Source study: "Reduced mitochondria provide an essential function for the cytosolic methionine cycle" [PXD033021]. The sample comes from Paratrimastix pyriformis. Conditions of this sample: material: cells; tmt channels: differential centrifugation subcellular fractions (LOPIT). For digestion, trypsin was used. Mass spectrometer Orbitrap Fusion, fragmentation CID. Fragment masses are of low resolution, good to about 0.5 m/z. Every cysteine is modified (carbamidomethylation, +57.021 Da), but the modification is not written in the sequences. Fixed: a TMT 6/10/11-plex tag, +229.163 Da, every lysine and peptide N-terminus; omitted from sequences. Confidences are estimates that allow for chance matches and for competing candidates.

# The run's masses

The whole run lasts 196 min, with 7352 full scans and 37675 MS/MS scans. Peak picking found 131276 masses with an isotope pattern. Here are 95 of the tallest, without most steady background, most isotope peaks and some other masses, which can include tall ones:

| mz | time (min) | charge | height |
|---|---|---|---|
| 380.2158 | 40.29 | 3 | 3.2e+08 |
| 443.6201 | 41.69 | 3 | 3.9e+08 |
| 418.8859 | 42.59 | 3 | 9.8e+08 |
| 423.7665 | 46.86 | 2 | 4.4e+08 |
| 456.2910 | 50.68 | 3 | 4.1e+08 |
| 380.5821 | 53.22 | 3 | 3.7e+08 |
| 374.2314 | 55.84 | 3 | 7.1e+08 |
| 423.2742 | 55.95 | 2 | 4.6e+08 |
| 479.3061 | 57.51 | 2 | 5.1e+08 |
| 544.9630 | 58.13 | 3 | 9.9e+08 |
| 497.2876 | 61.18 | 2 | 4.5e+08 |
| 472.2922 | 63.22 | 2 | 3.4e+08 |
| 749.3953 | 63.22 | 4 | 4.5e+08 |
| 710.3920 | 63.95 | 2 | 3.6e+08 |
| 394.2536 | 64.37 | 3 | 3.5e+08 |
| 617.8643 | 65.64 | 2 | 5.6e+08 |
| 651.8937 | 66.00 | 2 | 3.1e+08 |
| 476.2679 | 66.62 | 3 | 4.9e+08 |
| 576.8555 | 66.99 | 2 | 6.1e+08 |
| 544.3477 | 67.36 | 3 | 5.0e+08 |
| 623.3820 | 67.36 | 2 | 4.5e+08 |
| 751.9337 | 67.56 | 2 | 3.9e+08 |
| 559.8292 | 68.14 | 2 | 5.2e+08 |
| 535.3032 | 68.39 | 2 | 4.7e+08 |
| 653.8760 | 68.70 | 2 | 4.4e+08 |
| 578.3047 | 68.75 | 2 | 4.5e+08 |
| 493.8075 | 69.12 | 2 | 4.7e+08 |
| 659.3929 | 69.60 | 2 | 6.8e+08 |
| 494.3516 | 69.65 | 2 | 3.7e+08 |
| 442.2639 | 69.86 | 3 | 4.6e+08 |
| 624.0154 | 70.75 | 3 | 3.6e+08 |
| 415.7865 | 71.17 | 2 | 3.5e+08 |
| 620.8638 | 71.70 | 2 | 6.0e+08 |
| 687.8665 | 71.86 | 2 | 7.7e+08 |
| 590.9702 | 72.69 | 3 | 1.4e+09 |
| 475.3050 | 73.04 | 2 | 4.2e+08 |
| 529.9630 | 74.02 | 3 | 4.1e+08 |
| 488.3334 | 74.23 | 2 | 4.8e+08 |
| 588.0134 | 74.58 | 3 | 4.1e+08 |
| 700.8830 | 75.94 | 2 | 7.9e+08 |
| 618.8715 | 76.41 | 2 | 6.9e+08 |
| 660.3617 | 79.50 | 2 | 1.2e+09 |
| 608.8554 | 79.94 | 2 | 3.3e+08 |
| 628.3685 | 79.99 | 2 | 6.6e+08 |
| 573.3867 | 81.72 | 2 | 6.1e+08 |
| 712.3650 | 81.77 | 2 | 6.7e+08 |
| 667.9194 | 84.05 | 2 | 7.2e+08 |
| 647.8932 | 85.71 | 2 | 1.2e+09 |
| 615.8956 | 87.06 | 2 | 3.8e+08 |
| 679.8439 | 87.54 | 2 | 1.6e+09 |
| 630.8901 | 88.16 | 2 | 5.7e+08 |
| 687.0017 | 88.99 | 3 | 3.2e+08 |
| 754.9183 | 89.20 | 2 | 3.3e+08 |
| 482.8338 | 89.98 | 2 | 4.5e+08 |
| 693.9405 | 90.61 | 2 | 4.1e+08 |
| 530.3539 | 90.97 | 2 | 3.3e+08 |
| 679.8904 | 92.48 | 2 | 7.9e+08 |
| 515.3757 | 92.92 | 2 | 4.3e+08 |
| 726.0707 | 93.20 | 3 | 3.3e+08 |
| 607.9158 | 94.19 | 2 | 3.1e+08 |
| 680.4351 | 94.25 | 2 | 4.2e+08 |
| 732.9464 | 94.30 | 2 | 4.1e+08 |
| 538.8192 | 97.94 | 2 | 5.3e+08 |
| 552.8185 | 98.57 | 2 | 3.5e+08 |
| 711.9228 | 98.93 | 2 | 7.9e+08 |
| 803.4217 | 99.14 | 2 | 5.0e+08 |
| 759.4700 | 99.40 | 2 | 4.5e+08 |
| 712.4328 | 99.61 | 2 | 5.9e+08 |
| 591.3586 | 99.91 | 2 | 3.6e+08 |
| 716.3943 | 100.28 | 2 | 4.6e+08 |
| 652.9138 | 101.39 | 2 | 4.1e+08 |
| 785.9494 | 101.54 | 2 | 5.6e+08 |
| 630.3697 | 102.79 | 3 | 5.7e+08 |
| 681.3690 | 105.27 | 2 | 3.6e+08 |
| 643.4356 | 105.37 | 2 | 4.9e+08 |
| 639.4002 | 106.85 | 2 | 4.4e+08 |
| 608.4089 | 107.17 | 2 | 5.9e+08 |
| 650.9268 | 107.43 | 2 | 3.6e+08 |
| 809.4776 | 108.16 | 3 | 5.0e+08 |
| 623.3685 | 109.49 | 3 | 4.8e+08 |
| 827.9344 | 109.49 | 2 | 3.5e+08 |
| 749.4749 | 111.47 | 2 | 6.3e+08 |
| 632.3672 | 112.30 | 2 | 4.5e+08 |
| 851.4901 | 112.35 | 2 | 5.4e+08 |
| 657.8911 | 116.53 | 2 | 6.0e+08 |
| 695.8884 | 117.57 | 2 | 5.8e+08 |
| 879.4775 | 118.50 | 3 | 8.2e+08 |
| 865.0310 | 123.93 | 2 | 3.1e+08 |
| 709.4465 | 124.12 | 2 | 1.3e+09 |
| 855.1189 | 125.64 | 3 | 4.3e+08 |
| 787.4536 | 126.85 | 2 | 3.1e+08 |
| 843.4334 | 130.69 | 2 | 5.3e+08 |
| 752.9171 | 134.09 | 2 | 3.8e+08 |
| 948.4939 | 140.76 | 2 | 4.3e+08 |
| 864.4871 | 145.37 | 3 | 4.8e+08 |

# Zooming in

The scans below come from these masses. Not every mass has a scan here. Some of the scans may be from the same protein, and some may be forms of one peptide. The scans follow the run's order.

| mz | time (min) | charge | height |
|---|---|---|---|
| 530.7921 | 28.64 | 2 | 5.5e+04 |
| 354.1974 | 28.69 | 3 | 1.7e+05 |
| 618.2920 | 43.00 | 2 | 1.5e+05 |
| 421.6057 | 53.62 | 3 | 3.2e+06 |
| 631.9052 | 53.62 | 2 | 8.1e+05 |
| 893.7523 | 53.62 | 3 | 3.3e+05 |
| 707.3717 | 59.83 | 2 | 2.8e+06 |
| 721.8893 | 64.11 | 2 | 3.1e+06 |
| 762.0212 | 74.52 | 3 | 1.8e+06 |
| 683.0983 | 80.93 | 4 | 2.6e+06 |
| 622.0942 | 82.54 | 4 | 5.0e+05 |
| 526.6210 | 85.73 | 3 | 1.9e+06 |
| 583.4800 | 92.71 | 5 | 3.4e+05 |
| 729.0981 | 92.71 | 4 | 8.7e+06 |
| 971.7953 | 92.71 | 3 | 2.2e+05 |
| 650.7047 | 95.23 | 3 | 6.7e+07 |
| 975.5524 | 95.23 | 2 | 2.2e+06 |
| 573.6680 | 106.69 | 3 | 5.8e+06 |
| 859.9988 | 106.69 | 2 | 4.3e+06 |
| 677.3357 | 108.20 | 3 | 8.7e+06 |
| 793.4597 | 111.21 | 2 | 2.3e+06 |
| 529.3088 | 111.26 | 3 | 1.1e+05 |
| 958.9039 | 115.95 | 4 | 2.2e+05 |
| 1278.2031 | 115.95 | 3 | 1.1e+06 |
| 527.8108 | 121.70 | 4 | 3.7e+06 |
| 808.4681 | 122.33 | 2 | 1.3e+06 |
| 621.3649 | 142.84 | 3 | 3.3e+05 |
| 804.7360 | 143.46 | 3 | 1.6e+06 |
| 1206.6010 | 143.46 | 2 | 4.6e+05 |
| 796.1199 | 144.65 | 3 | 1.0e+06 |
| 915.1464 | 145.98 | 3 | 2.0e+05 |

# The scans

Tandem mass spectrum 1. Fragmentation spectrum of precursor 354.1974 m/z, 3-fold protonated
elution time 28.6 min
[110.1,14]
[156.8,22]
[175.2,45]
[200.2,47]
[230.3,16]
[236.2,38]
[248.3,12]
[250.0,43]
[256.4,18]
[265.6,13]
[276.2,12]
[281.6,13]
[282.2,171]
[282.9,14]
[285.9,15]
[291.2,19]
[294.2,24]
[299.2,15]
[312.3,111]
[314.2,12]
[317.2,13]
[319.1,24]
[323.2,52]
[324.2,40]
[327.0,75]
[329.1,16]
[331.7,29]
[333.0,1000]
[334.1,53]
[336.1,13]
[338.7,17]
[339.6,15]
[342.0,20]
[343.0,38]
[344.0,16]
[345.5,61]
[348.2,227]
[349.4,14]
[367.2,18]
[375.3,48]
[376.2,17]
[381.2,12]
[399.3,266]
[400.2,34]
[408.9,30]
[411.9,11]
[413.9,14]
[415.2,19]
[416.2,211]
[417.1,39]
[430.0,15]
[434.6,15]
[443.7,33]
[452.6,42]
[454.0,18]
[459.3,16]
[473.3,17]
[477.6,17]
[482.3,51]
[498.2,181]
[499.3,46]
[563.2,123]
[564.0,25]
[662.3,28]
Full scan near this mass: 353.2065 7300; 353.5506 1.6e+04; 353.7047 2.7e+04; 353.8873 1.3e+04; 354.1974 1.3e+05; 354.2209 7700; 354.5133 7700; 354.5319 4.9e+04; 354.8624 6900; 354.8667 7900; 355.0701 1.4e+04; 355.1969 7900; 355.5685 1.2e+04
Assignment: SVM[Oxidation]VSHR, secure, 99%
From: phosphopyruvate hydratase (PAPYR_1396, A0SNX4)
Assigned peaks: {"y1": 175.2, "b3²⁺": 282.2, "y2-H2O": 294.2, "y2": 312.3, "b4²⁺": 331.7, "p-H2O³⁺": 348.2, "b5²⁺": 375.3, "y3": 399.3, "y3+i": 400.2, "b2": 416.2, "b2+i": 417.1, "b6²⁺": 443.7, "y4": 498.2, "y4+i": 499.3, "b3": 563.2, "b3+i": 564.0, "b4": 662.3}

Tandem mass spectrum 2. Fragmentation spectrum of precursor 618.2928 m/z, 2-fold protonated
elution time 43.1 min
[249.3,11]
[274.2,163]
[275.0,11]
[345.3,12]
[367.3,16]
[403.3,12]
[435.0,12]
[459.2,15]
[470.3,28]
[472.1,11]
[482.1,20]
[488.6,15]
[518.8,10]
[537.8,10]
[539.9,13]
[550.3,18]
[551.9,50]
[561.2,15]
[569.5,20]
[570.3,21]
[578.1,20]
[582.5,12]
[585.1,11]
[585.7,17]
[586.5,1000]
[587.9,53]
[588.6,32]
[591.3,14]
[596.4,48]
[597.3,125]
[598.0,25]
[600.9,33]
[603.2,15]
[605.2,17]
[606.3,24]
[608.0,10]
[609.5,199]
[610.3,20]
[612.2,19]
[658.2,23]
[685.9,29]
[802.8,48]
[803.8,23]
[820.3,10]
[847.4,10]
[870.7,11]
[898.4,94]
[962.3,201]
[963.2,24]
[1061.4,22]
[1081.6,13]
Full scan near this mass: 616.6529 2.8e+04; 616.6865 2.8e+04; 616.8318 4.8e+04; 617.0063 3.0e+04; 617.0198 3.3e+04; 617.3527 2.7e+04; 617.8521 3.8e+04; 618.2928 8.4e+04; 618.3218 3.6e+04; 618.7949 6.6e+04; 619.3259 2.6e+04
Assignment: DM[Oxidation]PEEDVR, probable, 95%
From: RRM domain-containing protein (PAPYR_3030, A0ABQ8UNL8)
Assigned peaks: {"y2": 274.2, "p-H2O²⁺": 609.5, "b6": 962.3, "b6+i": 963.2, "b7": 1061.4}

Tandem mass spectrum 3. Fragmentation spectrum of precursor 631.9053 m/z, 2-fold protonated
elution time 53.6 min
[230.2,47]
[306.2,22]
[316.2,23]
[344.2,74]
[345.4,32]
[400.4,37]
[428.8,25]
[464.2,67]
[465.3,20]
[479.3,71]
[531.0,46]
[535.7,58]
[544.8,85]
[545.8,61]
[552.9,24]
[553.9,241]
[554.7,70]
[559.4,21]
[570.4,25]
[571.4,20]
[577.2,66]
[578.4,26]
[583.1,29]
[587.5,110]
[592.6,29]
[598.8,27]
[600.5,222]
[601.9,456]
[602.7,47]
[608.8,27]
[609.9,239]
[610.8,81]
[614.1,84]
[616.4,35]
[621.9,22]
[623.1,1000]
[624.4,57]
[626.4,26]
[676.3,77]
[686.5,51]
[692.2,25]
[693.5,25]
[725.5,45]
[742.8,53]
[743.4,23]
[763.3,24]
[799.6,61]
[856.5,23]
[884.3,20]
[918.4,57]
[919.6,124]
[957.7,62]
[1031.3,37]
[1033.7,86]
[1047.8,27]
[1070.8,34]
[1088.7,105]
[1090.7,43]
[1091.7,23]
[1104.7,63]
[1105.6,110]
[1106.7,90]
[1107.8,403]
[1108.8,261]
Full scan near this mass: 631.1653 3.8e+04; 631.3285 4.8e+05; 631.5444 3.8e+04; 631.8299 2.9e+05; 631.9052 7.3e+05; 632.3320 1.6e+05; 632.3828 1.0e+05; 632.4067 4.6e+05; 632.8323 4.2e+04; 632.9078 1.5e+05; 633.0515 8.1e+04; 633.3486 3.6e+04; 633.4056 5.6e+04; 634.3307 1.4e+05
Assignment: KVIGTMR, secure, 99%
From: Small nuclear ribonucleoprotein G (PAPYR_4105, A0ABQ8UKH3)
Assigned peaks: {"y2": 306.2, "y4": 464.2, "y4+i": 465.3, "b6²⁺": 544.8, "y5": 577.2, "y5+i": 578.4, "b1": 587.5, "p-H2O²⁺": 623.1, "y6": 676.3, "b2": 686.5, "b3": 799.6, "b4": 856.5, "b5": 957.7, "b6-H2O": 1070.8, "b6": 1088.7}

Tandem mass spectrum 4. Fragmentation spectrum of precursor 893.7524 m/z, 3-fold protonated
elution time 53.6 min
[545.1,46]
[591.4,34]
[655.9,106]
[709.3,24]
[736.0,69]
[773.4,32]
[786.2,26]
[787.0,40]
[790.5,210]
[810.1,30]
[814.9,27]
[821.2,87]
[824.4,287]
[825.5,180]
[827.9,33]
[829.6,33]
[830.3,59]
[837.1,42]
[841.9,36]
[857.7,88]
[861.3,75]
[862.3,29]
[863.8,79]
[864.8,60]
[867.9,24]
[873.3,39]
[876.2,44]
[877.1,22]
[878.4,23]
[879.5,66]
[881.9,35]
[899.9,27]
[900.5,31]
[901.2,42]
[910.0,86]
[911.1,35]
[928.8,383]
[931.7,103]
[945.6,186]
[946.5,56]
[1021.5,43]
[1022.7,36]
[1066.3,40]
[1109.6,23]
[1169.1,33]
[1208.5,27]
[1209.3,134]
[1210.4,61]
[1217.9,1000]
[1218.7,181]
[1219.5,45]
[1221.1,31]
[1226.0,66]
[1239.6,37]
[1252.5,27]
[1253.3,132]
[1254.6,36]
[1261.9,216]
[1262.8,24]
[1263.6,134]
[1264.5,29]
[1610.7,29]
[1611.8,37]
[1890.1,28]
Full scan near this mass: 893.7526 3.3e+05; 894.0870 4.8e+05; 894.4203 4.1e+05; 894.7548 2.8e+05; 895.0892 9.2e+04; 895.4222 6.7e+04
Assignment: GTSYADKECTSCAPGSTSDAR, secure, 99%
From: Tyrosine-protein kinase ephrin type A/B receptor-like domain-containing protein (PAPYR_9909, A0ABQ8UAX9)
Assigned peaks: {"b7²⁺": 591.4, "b8²⁺": 655.9, "b5": 709.3, "y8": 790.5, "b11-H2O²⁺": 821.2, "b6": 824.4, "b6+i": 825.5, "y9": 861.3, "y9+i": 862.3, "b12²⁺": 910.0, "y15²⁺": 928.8, "b13²⁺": 945.6, "y12 or b19-NH3²⁺": 1209.3, "b19²⁺": 1217.9, "b20²⁺": 1253.3}

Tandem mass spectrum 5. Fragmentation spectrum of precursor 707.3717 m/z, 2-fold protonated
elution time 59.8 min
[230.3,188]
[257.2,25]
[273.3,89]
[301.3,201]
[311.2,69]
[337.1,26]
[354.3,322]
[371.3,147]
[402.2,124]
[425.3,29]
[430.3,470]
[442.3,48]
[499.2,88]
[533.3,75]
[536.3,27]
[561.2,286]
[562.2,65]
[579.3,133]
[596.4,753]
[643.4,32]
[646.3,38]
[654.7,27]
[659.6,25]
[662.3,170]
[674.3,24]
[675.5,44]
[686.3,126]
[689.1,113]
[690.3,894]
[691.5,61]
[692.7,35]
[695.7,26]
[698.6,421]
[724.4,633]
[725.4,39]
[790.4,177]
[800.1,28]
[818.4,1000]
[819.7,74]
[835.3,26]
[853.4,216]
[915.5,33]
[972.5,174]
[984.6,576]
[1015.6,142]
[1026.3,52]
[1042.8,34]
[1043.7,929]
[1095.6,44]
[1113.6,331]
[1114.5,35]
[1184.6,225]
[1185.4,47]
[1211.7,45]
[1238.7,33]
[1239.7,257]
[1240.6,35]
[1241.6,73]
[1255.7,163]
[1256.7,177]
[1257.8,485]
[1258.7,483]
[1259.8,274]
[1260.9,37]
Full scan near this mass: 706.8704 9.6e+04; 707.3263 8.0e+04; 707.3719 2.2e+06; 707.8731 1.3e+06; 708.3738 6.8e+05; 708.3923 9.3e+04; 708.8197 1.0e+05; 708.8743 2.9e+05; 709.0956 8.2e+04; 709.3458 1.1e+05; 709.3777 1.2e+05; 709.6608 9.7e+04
Assignment: AEMEQPGAPVR, secure, 99%
From: RRM domain-containing protein (PAPYR_3030, A0ABQ8UNL8)
Assigned peaks: {"y2-NH3": 257.2, "a1": 273.3, "b1": 301.3, "y3": 371.3, "a2": 402.2, "y4-NH3": 425.3, "b2": 430.3, "y4": 442.3, "y5": 499.2, "a3": 533.3, "b3": 561.2, "b3+i": 562.2, "y6-NH3": 579.3, "y6": 596.4, "b4": 690.3, "p-H2O²⁺": 698.6, "y7": 724.4, "y7+i": 725.4, "a5": 790.4, "b5": 818.4, "y8": 853.4, "b6": 915.5, "b7": 972.5, "y9": 984.6, "b8": 1043.7, "y10-H2O": 1095.6, "y10": 1113.6, "y10+i": 1114.5, "a10": 1211.7, "b10": 1239.7, "b10+i": 1240.6}

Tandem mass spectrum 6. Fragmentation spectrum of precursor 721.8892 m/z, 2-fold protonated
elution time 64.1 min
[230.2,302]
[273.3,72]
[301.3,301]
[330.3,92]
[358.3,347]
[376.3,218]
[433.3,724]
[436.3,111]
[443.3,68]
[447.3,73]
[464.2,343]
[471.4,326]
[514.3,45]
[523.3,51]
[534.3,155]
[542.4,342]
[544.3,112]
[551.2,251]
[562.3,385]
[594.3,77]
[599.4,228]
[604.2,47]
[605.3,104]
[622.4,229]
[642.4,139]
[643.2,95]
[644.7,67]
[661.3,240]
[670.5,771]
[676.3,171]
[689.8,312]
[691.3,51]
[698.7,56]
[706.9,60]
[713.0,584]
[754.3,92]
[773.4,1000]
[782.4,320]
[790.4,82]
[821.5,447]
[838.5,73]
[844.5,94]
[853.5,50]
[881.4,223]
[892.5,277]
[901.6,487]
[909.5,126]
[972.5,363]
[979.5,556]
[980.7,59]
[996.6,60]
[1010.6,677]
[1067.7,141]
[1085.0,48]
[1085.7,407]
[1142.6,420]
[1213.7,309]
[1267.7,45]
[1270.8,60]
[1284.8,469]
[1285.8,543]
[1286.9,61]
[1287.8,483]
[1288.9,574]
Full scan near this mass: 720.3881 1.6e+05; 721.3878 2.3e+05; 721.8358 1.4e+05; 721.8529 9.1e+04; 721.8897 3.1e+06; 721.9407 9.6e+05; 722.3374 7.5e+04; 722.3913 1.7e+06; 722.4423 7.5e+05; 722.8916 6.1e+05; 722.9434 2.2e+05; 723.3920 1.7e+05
Assignment: AYSACVEGK, secure, 99%
From: Tyrosine-protein kinase ephrin type A/B receptor-like domain-containing protein (PAPYR_9909, A0ABQ8UAX9)
Assigned peaks: {"a1": 273.3, "b1": 301.3, "y1-H2O": 358.3, "y1": 376.3, "y2": 433.3, "a2": 436.3, "b2": 464.2, "a3": 523.3, "y3-H2O": 544.3, "b3": 551.2, "y3": 562.3, "a4": 594.3, "b4-NH3": 605.3, "b4": 622.4, "y4": 661.3, "p-H2O²⁺": 713.0, "b5": 782.4, "y5": 821.5, "a6": 853.5, "b6": 881.4, "y6": 892.5, "y7": 979.5, "y7+i": 980.7, "b7": 1010.6, "b8": 1067.7, "y8": 1142.6}

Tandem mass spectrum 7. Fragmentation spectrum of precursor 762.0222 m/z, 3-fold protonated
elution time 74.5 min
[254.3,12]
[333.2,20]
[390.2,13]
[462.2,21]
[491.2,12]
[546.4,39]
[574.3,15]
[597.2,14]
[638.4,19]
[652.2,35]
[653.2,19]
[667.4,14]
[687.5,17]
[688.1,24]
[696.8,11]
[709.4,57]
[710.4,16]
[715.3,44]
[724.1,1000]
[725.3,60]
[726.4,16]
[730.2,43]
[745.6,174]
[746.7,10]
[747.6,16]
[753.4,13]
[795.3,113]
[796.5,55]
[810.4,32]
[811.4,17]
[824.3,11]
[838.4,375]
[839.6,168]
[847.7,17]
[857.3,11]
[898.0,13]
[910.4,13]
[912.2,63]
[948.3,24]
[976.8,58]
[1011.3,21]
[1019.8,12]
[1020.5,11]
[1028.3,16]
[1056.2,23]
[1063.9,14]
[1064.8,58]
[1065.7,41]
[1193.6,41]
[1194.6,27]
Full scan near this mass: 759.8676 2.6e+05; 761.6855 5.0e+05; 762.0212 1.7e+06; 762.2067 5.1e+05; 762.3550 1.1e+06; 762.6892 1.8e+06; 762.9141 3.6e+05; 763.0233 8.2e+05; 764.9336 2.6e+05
Assignment: CTFAEPRPGEDGFEESAR, secure, 99%
From: RRM domain-containing protein (PAPYR_3030, A0ABQ8UNL8)
Assigned peaks: {"y4": 462.2, "b7²⁺": 546.4, "b10²⁺": 688.1, "b4": 709.4, "b4+i": 710.4, "y13²⁺": 724.1, "b11²⁺": 745.6, "y7": 795.3, "y7+i": 796.5, "a5": 810.4, "b5": 838.4, "b5+i": 839.6, "b14²⁺": 912.2, "y11": 1193.6, "y11+i": 1194.6}

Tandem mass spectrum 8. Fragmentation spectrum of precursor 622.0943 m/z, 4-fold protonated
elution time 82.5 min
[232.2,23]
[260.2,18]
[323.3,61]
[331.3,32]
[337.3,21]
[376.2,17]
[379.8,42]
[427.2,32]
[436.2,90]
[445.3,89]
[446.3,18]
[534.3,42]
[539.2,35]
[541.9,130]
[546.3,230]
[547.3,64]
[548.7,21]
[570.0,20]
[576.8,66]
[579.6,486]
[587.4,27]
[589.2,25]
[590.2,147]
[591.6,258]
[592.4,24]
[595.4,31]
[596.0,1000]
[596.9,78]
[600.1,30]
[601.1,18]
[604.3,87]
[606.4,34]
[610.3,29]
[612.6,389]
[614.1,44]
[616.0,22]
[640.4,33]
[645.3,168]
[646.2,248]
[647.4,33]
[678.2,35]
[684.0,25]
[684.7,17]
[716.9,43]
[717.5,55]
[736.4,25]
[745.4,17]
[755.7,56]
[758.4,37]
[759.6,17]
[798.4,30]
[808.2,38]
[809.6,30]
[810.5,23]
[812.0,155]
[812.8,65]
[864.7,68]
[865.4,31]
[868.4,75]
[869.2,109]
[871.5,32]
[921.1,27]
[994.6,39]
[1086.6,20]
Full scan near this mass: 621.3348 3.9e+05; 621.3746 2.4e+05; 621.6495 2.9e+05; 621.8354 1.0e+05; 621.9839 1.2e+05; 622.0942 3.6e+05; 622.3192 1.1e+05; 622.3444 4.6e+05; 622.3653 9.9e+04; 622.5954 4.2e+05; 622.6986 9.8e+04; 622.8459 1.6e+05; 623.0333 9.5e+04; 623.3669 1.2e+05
Assignment: none found

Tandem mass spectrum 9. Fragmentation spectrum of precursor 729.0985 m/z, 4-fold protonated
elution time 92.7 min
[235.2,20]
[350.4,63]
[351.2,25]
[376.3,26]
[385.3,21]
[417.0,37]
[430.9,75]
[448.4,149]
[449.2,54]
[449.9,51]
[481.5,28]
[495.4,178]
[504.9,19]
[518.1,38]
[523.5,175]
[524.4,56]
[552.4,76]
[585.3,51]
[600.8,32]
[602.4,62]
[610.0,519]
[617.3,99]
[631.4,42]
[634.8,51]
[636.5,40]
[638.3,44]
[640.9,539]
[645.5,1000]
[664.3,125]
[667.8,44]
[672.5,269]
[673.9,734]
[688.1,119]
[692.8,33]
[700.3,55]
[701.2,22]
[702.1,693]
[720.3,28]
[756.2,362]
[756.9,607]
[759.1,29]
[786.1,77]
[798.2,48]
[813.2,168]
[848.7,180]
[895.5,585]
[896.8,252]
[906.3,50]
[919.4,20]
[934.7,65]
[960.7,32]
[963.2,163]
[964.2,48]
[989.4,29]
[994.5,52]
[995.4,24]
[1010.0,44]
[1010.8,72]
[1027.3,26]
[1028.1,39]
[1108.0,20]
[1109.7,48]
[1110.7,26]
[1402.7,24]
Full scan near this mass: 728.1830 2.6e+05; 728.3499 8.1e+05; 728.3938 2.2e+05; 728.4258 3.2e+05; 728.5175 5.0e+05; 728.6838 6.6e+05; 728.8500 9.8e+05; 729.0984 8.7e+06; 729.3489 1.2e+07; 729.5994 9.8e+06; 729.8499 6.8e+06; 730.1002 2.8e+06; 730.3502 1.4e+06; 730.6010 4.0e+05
Assignment: FAHDCEGGDALPAPHDVPCDFK, secure, 99%
From: Tyrosine-protein kinase ephrin type A/B receptor-like domain-containing protein (PAPYR_9909, A0ABQ8UAX9)
Assigned peaks: {"y1": 376.3, "b5²⁺": 430.9, "b2": 448.4, "b2+i": 449.2, "b6²⁺": 495.4, "y2": 523.5, "y2+i": 524.4, "b8²⁺": 552.4, "b3": 585.3, "b9²⁺": 610.0, "y3": 638.3, "b16³⁺": 640.9, "b10²⁺": 645.5, "y9²⁺ or a4": 672.5, "b17³⁺": 673.9, "b4": 700.3, "b4+i": 701.2, "b11²⁺": 702.1, "y11²⁺": 756.2, "b13²⁺": 786.1, "y12²⁺": 813.2, "y13²⁺": 848.7, "y5": 895.5, "y15²⁺": 934.7, "b16²⁺": 960.7, "y16²⁺": 963.2, "b6": 989.4, "y6": 994.5, "y6+i": 995.4, "b17²⁺": 1010.0, "y7": 1109.7, "y7+i": 1110.7, "b11": 1402.7}

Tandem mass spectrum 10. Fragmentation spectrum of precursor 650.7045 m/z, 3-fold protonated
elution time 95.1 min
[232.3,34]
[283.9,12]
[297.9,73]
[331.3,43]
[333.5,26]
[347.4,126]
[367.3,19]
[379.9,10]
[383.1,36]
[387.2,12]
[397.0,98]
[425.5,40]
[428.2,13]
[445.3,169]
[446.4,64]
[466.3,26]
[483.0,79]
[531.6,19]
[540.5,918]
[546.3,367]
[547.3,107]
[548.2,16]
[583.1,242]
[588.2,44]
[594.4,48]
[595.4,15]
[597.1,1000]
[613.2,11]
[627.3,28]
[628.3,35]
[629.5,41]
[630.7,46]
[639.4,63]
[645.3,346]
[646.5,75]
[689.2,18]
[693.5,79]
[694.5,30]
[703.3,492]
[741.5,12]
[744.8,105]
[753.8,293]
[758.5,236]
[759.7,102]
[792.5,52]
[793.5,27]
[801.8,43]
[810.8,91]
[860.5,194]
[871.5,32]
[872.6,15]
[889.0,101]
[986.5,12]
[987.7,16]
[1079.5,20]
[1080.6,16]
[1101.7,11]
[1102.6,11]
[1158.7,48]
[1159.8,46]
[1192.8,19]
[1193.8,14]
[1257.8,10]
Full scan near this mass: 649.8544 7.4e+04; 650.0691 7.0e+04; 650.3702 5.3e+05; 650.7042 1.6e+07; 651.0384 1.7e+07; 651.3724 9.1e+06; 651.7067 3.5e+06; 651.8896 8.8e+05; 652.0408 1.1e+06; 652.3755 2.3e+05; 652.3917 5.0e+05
Assignment: HVQVVGDDLLVTNVGR, secure, 99%
From: phosphopyruvate hydratase (PAPYR_1396, A0SNX4)
Assigned peaks: {"y2": 232.3, "b3²⁺": 297.9, "y3": 331.3, "b4²⁺": 347.4, "b1": 367.3, "b5²⁺": 397.0, "b6²⁺": 425.5, "y4": 445.3, "y4+i": 446.4, "b2": 466.3, "b7²⁺": 483.0, "b8²⁺": 540.5, "y5": 546.3, "y5+i": 547.3, "b3": 594.4, "b3+i": 595.4, "b9²⁺": 597.1, "y6-NH3": 628.3, "y12²⁺": 629.5, "y6": 645.3, "y6+i": 646.5, "b4": 693.5, "b4+i": 694.5, "b11²⁺": 703.3, "b12-H2O²⁺ or b12-NH3²⁺": 744.8, "b12²⁺": 753.8, "y7": 758.5, "y7+i": 759.7, "b13²⁺": 810.8, "y8": 871.5, "y8+i": 872.6, "b15²⁺": 889.0, "b8": 1079.5, "b8+i": 1080.6, "y11": 1158.7}

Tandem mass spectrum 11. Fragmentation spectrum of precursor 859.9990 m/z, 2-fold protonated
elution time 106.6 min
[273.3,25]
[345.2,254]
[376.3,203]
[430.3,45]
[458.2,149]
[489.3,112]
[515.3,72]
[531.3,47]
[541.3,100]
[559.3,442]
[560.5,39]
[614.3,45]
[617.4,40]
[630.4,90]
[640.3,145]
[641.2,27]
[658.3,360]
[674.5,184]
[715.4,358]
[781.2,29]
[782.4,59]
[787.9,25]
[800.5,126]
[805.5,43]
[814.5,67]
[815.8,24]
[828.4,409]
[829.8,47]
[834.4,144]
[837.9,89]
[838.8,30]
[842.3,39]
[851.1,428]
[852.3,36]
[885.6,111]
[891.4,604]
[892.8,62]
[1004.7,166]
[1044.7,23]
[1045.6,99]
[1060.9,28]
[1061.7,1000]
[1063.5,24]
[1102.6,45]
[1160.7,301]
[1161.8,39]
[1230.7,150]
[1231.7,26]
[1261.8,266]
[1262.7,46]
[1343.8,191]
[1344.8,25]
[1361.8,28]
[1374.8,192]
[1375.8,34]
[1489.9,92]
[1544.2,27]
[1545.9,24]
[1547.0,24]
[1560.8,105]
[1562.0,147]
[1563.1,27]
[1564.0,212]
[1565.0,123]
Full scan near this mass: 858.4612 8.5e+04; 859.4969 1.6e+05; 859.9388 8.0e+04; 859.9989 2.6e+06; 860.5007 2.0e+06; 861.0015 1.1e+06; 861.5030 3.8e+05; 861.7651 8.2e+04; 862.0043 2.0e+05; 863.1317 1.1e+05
Assignment: DLTVGLGCGQLK, secure, 99%
From: phosphopyruvate hydratase (PAPYR_1396, A0SNX4)
Assigned peaks: {"b1": 345.2, "y1": 376.3, "a2": 430.3, "b2": 458.2, "y2": 489.3, "b3-H2O": 541.3, "b3": 559.3, "y3": 617.4, "a4": 630.4, "b4-H2O": 640.3, "b4-H2O+i": 641.2, "b4": 658.3, "y4": 674.5, "b5": 715.4, "a6": 800.5, "b6": 828.4, "y5": 834.4, "p-H2O²⁺": 851.1, "b7": 885.6, "y6": 891.4, "y7": 1004.7, "y8-NH3": 1044.7, "b8": 1045.6, "y8": 1061.7, "b9": 1102.6, "y9": 1160.7, "y9+i": 1161.8, "b10": 1230.7, "b10+i": 1231.7, "y10": 1261.8, "y10+i": 1262.7, "b11": 1343.8, "b11+i": 1344.8, "y11": 1374.8, "y11+i": 1375.8}

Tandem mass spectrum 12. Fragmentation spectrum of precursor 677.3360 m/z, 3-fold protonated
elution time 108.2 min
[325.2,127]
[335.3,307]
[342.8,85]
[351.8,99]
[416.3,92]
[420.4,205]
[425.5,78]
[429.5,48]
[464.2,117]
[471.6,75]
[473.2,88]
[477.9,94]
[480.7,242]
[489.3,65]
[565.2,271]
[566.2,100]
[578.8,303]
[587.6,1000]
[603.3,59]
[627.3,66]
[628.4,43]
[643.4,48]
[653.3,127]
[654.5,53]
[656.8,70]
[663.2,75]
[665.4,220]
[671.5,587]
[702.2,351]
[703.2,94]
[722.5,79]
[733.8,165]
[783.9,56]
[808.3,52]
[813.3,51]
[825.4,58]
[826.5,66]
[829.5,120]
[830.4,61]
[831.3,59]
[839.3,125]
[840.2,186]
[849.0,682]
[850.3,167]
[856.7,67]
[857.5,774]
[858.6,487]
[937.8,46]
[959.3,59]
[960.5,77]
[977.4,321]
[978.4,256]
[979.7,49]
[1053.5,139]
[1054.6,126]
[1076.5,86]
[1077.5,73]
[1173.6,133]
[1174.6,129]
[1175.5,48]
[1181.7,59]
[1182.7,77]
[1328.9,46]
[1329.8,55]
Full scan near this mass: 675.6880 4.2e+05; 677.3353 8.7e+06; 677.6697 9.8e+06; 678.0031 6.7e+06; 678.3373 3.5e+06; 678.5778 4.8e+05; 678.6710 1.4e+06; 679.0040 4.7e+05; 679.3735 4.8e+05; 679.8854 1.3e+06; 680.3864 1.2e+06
Assignment: WGPTWPVQFHTECR, secure, 99%
From: Tyrosine-protein kinase ephrin type A/B receptor-like domain-containing protein (PAPYR_9909, A0ABQ8UAX9)
Assigned peaks: {"y2": 335.3, "y5²⁺": 351.8, "b1": 416.3, "y3": 464.2, "b2": 473.2, "b6²⁺": 477.9, "y7-NH3²⁺ or y7-H2O²⁺": 480.7, "y7²⁺": 489.3, "y4": 565.2, "y4+i": 566.2, "y9²⁺": 587.6, "b4-H2O": 653.3, "b4-H2O+i": 654.5, "y5": 702.2, "y5+i": 703.2, "b10²⁺": 733.8, "b11²⁺": 783.9, "a5": 829.5, "b5-H2O or b12-H2O²⁺": 839.3, "b5": 857.5, "b5+i": 858.6, "y7": 977.4, "y7+i": 978.4, "b7": 1053.5, "y8": 1076.5, "y8+i": 1077.5, "y9": 1173.6, "b8": 1181.7, "b9": 1328.9}

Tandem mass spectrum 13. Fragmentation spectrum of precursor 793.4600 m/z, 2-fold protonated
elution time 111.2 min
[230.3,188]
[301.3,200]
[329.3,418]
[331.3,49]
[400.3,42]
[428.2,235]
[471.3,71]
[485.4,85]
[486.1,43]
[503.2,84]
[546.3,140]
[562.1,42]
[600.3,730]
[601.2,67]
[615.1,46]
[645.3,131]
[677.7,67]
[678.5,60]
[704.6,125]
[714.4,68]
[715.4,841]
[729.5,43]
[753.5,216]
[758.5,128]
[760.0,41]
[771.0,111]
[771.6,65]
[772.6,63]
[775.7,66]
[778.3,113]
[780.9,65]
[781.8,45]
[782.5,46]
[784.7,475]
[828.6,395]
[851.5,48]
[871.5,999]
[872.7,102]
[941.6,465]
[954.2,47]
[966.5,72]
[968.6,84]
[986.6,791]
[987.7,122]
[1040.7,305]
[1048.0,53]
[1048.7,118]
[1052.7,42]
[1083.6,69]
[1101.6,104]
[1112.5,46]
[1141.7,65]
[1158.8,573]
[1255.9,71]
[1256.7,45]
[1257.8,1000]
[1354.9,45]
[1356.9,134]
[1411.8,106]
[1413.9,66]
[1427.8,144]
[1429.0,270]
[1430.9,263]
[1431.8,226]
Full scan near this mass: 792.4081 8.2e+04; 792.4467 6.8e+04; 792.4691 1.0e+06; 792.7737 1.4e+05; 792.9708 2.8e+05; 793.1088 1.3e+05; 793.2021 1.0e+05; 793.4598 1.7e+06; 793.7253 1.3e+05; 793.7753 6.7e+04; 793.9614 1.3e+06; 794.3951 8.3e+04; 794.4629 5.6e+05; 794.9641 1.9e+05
Relative to scan 10, this peptide measures about 364.19 Da lighter. Recurring here: scan 10's y3, y5, y6, y7, y8 and y11. Moved by the same mass: that scan's b4 to 329.3 (b1 here), b8 to 715.4 (b5 here).
Assignment: VVGDDLLVTNVGR, secure, 99%
From: phosphopyruvate hydratase (PAPYR_1396, A0SNX4)
Assigned peaks: {"a1": 301.3, "b1": 329.3, "y3": 331.3, "a2": 400.3, "b2 or y4-NH3": 428.2, "b3": 485.4, "y5": 546.3, "b4": 600.3, "b4+i": 601.2, "y6": 645.3, "b5": 715.4, "y7": 758.5, "p-H2O²⁺": 784.7, "b6": 828.6, "y8": 871.5, "y8+i": 872.7, "b7": 941.6, "y9-H2O": 968.6, "y9": 986.6, "y9+i": 987.7, "b8": 1040.7, "y10-H2O": 1083.6, "y10": 1101.6, "b9": 1141.7, "y11": 1158.8, "y12": 1257.8, "b11": 1354.9, "b12": 1411.8}

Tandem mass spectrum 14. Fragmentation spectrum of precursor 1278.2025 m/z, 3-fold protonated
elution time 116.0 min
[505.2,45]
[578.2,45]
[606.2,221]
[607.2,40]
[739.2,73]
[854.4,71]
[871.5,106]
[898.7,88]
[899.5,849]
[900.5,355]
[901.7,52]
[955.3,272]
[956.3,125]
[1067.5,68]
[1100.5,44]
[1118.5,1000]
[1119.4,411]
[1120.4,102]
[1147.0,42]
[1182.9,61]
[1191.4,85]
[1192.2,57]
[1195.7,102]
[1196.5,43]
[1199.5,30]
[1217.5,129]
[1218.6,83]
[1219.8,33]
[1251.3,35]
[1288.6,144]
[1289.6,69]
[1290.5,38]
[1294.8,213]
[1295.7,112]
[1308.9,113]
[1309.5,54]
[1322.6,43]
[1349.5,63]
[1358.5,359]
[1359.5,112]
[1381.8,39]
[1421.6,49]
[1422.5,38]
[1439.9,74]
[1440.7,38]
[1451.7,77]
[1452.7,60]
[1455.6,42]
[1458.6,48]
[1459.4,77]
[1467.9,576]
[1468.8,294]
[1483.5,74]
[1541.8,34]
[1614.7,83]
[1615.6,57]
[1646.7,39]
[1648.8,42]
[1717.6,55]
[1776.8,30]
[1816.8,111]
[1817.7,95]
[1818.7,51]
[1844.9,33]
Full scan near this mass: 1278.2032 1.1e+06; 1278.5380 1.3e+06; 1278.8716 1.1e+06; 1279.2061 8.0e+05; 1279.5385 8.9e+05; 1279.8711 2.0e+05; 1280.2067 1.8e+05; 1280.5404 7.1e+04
Assignment: DCTPPVPAQVSCDCTADDYYAVYTDCDSTTR, secure, 99%
From: Tyrosine-protein kinase ephrin type A/B receptor-like domain-containing protein (PAPYR_9909, A0ABQ8UAX9)
Assigned peaks: {"b2": 505.2, "b3": 606.2, "b3+i": 607.2, "y7": 854.4, "a6": 871.5, "b6": 899.5, "b6+i": 900.5, "y8": 955.3, "y8+i": 956.3, "b8": 1067.5, "y9-H2O": 1100.5, "y9": 1118.5, "y9+i": 1119.4, "b19²⁺": 1191.4, "b9": 1195.7, "b9+i": 1196.5, "y10-H2O": 1199.5, "y10": 1217.5, "y10+i": 1218.6, "y11": 1288.6, "y11+i": 1289.6, "b10": 1294.8, "b10+i": 1295.7, "b21²⁺": 1308.9, "b22²⁺": 1358.5, "b11": 1381.8, "b23²⁺": 1439.9, "y12": 1451.7, "y12+i": 1452.7, "y25-H2O²⁺": 1458.6, "y25²⁺": 1467.9, "b12": 1541.8, "y13": 1614.7, "y13+i": 1615.6, "b14": 1816.8, "b14+i": 1817.7, "y15": 1844.9}

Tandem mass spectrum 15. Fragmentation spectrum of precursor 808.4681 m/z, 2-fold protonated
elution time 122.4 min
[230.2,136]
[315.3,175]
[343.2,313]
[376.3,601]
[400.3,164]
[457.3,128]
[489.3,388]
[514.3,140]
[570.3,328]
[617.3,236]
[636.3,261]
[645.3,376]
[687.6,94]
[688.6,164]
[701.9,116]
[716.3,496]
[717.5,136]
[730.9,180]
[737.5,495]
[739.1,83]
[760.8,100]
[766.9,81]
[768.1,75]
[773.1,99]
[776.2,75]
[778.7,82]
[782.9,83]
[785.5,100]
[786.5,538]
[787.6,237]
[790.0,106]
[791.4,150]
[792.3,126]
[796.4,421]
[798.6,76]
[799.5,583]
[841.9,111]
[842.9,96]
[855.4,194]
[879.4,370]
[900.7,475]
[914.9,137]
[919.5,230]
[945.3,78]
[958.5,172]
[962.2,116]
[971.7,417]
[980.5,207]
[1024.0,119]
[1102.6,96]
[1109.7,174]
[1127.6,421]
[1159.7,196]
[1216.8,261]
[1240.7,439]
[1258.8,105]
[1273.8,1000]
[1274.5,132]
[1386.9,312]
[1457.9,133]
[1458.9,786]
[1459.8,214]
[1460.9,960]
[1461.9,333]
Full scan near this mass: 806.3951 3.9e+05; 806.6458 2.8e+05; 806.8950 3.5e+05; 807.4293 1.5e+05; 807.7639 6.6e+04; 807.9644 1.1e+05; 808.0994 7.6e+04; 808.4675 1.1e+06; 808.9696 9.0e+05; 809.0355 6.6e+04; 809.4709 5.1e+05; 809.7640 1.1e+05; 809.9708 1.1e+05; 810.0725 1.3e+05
Assignment: unknown

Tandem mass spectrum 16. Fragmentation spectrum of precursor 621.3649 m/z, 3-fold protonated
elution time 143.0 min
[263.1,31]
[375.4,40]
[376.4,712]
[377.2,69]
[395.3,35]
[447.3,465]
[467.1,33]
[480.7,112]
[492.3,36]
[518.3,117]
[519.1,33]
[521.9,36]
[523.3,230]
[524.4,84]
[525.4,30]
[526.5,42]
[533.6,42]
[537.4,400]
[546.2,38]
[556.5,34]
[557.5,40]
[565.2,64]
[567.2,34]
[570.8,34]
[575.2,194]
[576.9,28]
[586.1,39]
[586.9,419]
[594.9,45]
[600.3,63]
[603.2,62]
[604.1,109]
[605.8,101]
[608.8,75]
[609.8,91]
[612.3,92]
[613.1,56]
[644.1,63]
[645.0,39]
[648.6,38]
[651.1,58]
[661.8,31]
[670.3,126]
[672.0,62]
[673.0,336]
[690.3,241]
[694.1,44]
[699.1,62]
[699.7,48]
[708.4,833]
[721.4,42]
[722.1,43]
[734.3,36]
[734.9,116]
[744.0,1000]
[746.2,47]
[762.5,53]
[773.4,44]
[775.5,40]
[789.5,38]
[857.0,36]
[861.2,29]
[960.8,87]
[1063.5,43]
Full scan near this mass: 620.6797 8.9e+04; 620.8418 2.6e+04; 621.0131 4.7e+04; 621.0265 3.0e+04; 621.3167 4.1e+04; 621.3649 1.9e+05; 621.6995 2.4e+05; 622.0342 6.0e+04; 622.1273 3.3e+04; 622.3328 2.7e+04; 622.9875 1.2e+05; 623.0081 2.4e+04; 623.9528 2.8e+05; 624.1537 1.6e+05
Assignment: unknown

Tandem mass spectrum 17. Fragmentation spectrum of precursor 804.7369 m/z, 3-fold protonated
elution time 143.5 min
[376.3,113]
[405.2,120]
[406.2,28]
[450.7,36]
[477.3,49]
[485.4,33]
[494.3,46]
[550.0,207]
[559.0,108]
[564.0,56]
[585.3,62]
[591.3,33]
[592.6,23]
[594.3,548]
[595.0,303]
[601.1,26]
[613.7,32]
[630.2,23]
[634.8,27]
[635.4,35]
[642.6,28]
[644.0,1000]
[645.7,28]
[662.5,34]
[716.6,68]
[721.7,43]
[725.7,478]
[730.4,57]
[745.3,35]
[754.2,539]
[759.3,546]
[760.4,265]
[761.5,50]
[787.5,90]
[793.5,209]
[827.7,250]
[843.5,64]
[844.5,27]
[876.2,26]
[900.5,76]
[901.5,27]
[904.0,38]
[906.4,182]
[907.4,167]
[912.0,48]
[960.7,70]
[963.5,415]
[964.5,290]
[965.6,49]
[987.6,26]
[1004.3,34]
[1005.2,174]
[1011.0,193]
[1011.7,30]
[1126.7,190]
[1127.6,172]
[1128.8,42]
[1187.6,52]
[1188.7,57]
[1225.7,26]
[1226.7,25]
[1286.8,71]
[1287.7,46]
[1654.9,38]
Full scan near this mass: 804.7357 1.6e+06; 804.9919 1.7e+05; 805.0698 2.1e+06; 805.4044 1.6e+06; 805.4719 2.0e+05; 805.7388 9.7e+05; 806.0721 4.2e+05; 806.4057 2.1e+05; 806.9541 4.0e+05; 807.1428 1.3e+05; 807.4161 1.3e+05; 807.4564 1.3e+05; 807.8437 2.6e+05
Assignment: IEEELGSEAVYGFPAWTQ[Deamidated]R, probable, 95%
From: phosphopyruvate hydratase (PAPYR_1396, A0SNX4)
Assigned peaks: {"y3": 405.2, "y3+i": 406.2, "b8²⁺": 559.0, "y9²⁺": 564.0, "b9-H2O²⁺": 585.3, "y4": 591.3, "b9²⁺": 594.3, "y10²⁺": 613.7, "b10²⁺": 644.0, "y5": 662.5, "b11²⁺": 725.7, "b4": 730.4, "b12²⁺": 754.2, "y6": 759.3, "y6+i": 760.4, "b13²⁺": 827.7, "b5": 843.5, "b5+i": 844.5, "b14²⁺": 876.2, "b6": 900.5, "b6+i": 901.5, "y7": 906.4, "y8": 963.5, "y8+i": 964.5, "b7": 987.6, "y9": 1126.7, "y9+i": 1127.6, "b9": 1187.6, "y10": 1225.7, "y10+i": 1226.7, "b10": 1286.8, "b10+i": 1287.7}

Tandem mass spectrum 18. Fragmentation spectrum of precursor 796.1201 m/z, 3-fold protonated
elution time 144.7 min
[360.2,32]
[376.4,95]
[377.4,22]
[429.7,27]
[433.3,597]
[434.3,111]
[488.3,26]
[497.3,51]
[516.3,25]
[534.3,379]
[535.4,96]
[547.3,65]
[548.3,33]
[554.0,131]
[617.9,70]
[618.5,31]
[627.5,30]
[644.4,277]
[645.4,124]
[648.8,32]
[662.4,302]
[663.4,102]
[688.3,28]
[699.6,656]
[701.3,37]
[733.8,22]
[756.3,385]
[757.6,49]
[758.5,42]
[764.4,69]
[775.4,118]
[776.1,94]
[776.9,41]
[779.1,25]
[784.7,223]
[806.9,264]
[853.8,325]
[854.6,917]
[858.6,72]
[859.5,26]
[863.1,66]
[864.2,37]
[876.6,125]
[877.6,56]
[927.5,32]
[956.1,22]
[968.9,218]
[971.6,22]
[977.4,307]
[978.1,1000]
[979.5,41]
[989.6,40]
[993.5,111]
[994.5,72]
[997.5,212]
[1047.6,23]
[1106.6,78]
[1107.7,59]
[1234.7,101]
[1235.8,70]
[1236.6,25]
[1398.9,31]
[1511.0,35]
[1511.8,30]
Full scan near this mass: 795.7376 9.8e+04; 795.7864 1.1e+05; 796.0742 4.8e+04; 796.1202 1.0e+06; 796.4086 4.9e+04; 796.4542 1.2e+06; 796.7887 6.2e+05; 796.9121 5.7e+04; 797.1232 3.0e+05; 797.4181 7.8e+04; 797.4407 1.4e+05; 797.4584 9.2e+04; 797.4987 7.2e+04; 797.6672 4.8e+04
Assignment: VFAPYGEIQYITLQTGK, secure, 99%
From: RRM domain-containing protein (PAPYR_3030, A0ABQ8UNL8)
Assigned peaks: {"y1": 376.4, "y1+i": 377.4, "y2": 433.3, "y2+i": 434.3, "y3-H2O": 516.3, "y3": 534.3, "y3+i": 535.4, "b3": 547.3, "b8²⁺": 554.0, "b9²⁺": 617.9, "b4": 644.4, "b4+i": 645.4, "y4": 662.4, "y4+i": 663.4, "b10²⁺": 699.6, "b11²⁺": 756.3, "y5": 775.4, "b12²⁺": 806.9, "y6-H2O": 858.6, "y6": 876.6, "y6+i": 877.6, "y15²⁺": 956.1, "b15-H2O²⁺ or b15-NH3²⁺": 968.9, "y7-H2O": 971.6, "b15²⁺": 977.4, "y7": 989.6, "b7": 993.5, "b7+i": 994.5, "b16-H2O²⁺ or b16-NH3²⁺": 997.5, "b8": 1106.6, "b8+i": 1107.7, "b9": 1234.7, "b9+i": 1235.8}

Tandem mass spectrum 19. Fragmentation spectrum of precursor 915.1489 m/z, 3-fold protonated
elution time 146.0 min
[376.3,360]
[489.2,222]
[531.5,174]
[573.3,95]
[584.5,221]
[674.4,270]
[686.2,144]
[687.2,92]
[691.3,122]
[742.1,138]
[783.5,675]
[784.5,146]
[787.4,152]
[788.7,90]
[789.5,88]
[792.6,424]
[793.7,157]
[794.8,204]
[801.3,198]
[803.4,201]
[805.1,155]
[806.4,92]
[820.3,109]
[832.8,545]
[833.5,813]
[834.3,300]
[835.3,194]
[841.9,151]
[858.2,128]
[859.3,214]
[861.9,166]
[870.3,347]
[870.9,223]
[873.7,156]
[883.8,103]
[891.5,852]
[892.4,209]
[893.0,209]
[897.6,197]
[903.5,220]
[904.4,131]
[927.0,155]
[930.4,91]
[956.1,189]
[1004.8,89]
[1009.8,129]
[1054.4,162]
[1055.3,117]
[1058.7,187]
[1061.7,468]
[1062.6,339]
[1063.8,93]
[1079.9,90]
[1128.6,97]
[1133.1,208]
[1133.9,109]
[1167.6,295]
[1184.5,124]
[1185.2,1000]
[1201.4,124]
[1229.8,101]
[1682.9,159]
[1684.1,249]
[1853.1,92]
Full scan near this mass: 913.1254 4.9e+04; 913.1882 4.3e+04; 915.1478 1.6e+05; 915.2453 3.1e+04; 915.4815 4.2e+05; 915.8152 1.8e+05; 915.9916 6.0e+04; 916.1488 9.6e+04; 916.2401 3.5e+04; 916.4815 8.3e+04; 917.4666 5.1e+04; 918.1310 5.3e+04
Against scan 11, this peptide measures about 1024.44 Da heavier. Shared peaks include scan 11's y1, y2, y4, y6, y7 and y8. Moved by the same mass: scan 11's b4 to 1682.9 (b14 here), b6 to 1853.1 (b16 here).
Assignment: SGETSDTFISDLTVGLGCGQLK, secure, 99%
From: phosphopyruvate hydratase (PAPYR_1396, A0SNX4)
Assigned peaks: {"y1": 376.3, "y2": 489.2, "y8²⁺": 531.5, "b9²⁺": 584.5, "y4": 674.4, "b5": 691.3, "b12²⁺": 742.1, "b13-H2O²⁺": 783.5, "b13²⁺": 792.6, "b6": 806.4, "b14-H2O²⁺": 832.8, "b14²⁺": 841.9, "b15²⁺": 870.3, "y6": 891.5, "y6+i": 892.4, "b16²⁺": 927.0, "y7": 1004.8, "b8": 1054.4, "b8+i": 1055.3, "y8": 1061.7, "y8+i": 1062.6, "b9": 1167.6, "b21²⁺": 1184.5, "b14": 1682.9, "b16": 1853.1}

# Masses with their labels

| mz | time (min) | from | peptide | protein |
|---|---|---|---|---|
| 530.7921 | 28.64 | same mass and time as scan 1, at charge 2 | SVM[Oxidation]VSHR | phosphopyruvate hydratase (A0SNX4) |
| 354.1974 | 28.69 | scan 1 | SVM[Oxidation]VSHR | phosphopyruvate hydratase (A0SNX4) |
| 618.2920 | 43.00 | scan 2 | DM[Oxidation]PEEDVR | RRM domain-containing protein (A0ABQ8UNL8) |
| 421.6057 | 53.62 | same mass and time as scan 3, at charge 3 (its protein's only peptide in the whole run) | KVIGTMR | Small nuclear ribonucleoprotein G (A0ABQ8UKH3) (rests on one peptide) |
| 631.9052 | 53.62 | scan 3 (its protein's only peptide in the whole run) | KVIGTMR | Small nuclear ribonucleoprotein G (A0ABQ8UKH3) (rests on one peptide) |
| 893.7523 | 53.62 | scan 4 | GTSYADKECTSCAPGSTSDAR | Tyrosine-protein kinase ephrin type A/B receptor-like domain-containing protein (A0ABQ8UAX9) |
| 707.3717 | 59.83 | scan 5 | AEMEQPGAPVR | RRM domain-containing protein (A0ABQ8UNL8) |
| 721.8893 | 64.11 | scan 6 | AYSACVEGK | Tyrosine-protein kinase ephrin type A/B receptor-like domain-containing protein (A0ABQ8UAX9) |
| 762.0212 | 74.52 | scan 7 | CTFAEPRPGEDGFEESAR | RRM domain-containing protein (A0ABQ8UNL8) |
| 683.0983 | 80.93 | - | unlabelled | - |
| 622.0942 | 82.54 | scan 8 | unlabelled | - |
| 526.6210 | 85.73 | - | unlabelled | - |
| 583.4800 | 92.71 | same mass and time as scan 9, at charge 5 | FAHDCEGGDALPAPHDVPCDFK | Tyrosine-protein kinase ephrin type A/B receptor-like domain-containing protein (A0ABQ8UAX9) |
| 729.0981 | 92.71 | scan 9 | FAHDCEGGDALPAPHDVPCDFK | Tyrosine-protein kinase ephrin type A/B receptor-like domain-containing protein (A0ABQ8UAX9) |
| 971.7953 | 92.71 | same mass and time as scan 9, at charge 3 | FAHDCEGGDALPAPHDVPCDFK | Tyrosine-protein kinase ephrin type A/B receptor-like domain-containing protein (A0ABQ8UAX9) |
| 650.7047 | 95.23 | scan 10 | HVQVVGDDLLVTNVGR | phosphopyruvate hydratase (A0SNX4) |
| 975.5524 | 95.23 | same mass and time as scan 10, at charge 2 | HVQVVGDDLLVTNVGR | phosphopyruvate hydratase (A0SNX4) |
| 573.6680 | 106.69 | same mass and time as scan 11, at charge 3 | DLTVGLGCGQLK | phosphopyruvate hydratase (A0SNX4) |
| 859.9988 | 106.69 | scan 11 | DLTVGLGCGQLK | phosphopyruvate hydratase (A0SNX4) |
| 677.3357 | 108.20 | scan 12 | WGPTWPVQFHTECR | Tyrosine-protein kinase ephrin type A/B receptor-like domain-containing protein (A0ABQ8UAX9) |
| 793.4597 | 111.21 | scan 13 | VVGDDLLVTNVGR | phosphopyruvate hydratase (A0SNX4) |
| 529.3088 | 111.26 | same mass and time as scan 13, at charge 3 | VVGDDLLVTNVGR | phosphopyruvate hydratase (A0SNX4) |
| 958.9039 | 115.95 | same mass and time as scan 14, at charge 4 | DCTPPVPAQVSCDCTADDYYAVYTDCDSTTR | Tyrosine-protein kinase ephrin type A/B receptor-like domain-containing protein (A0ABQ8UAX9) |
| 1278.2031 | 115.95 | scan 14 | DCTPPVPAQVSCDCTADDYYAVYTDCDSTTR | Tyrosine-protein kinase ephrin type A/B receptor-like domain-containing protein (A0ABQ8UAX9) |
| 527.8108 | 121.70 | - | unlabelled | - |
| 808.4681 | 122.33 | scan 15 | unlabelled | - |
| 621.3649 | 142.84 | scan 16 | unlabelled | - |
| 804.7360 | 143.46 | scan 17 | IEEELGSEAVYGFPAWTQ[Deamidated]R | phosphopyruvate hydratase (A0SNX4) |
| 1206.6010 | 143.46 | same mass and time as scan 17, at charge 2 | IEEELGSEAVYGFPAWTQ[Deamidated]R | phosphopyruvate hydratase (A0SNX4) |
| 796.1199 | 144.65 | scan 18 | VFAPYGEIQYITLQTGK | RRM domain-containing protein (A0ABQ8UNL8) |
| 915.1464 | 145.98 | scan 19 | SGETSDTFISDLTVGLGCGQLK | phosphopyruvate hydratase (A0SNX4) |

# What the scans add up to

- Scans 1, 10, 11, 13, 17 and 19: 6 peptides of phosphopyruvate hydratase (PAPYR_1396, A0SNX4). These scans cover residues 316-331, 370-398 and 417-435 of its 440 residues.
- Scans 2, 5, 7 and 18: 4 peptides of RRM domain-containing protein (PAPYR_3030, A0ABQ8UNL8). These scans cover residues 290-297, 339-367 and 426-442 of its 1155 residues.
- Scans 4, 6, 9, 12 and 14: 5 peptides of Tyrosine-protein kinase ephrin type A/B receptor-like domain-containing protein (PAPYR_9909, A0ABQ8UAX9). These scans cover residues 33-41, 51-81, 134-155, 190-203 and 323-343 of its 530 residues.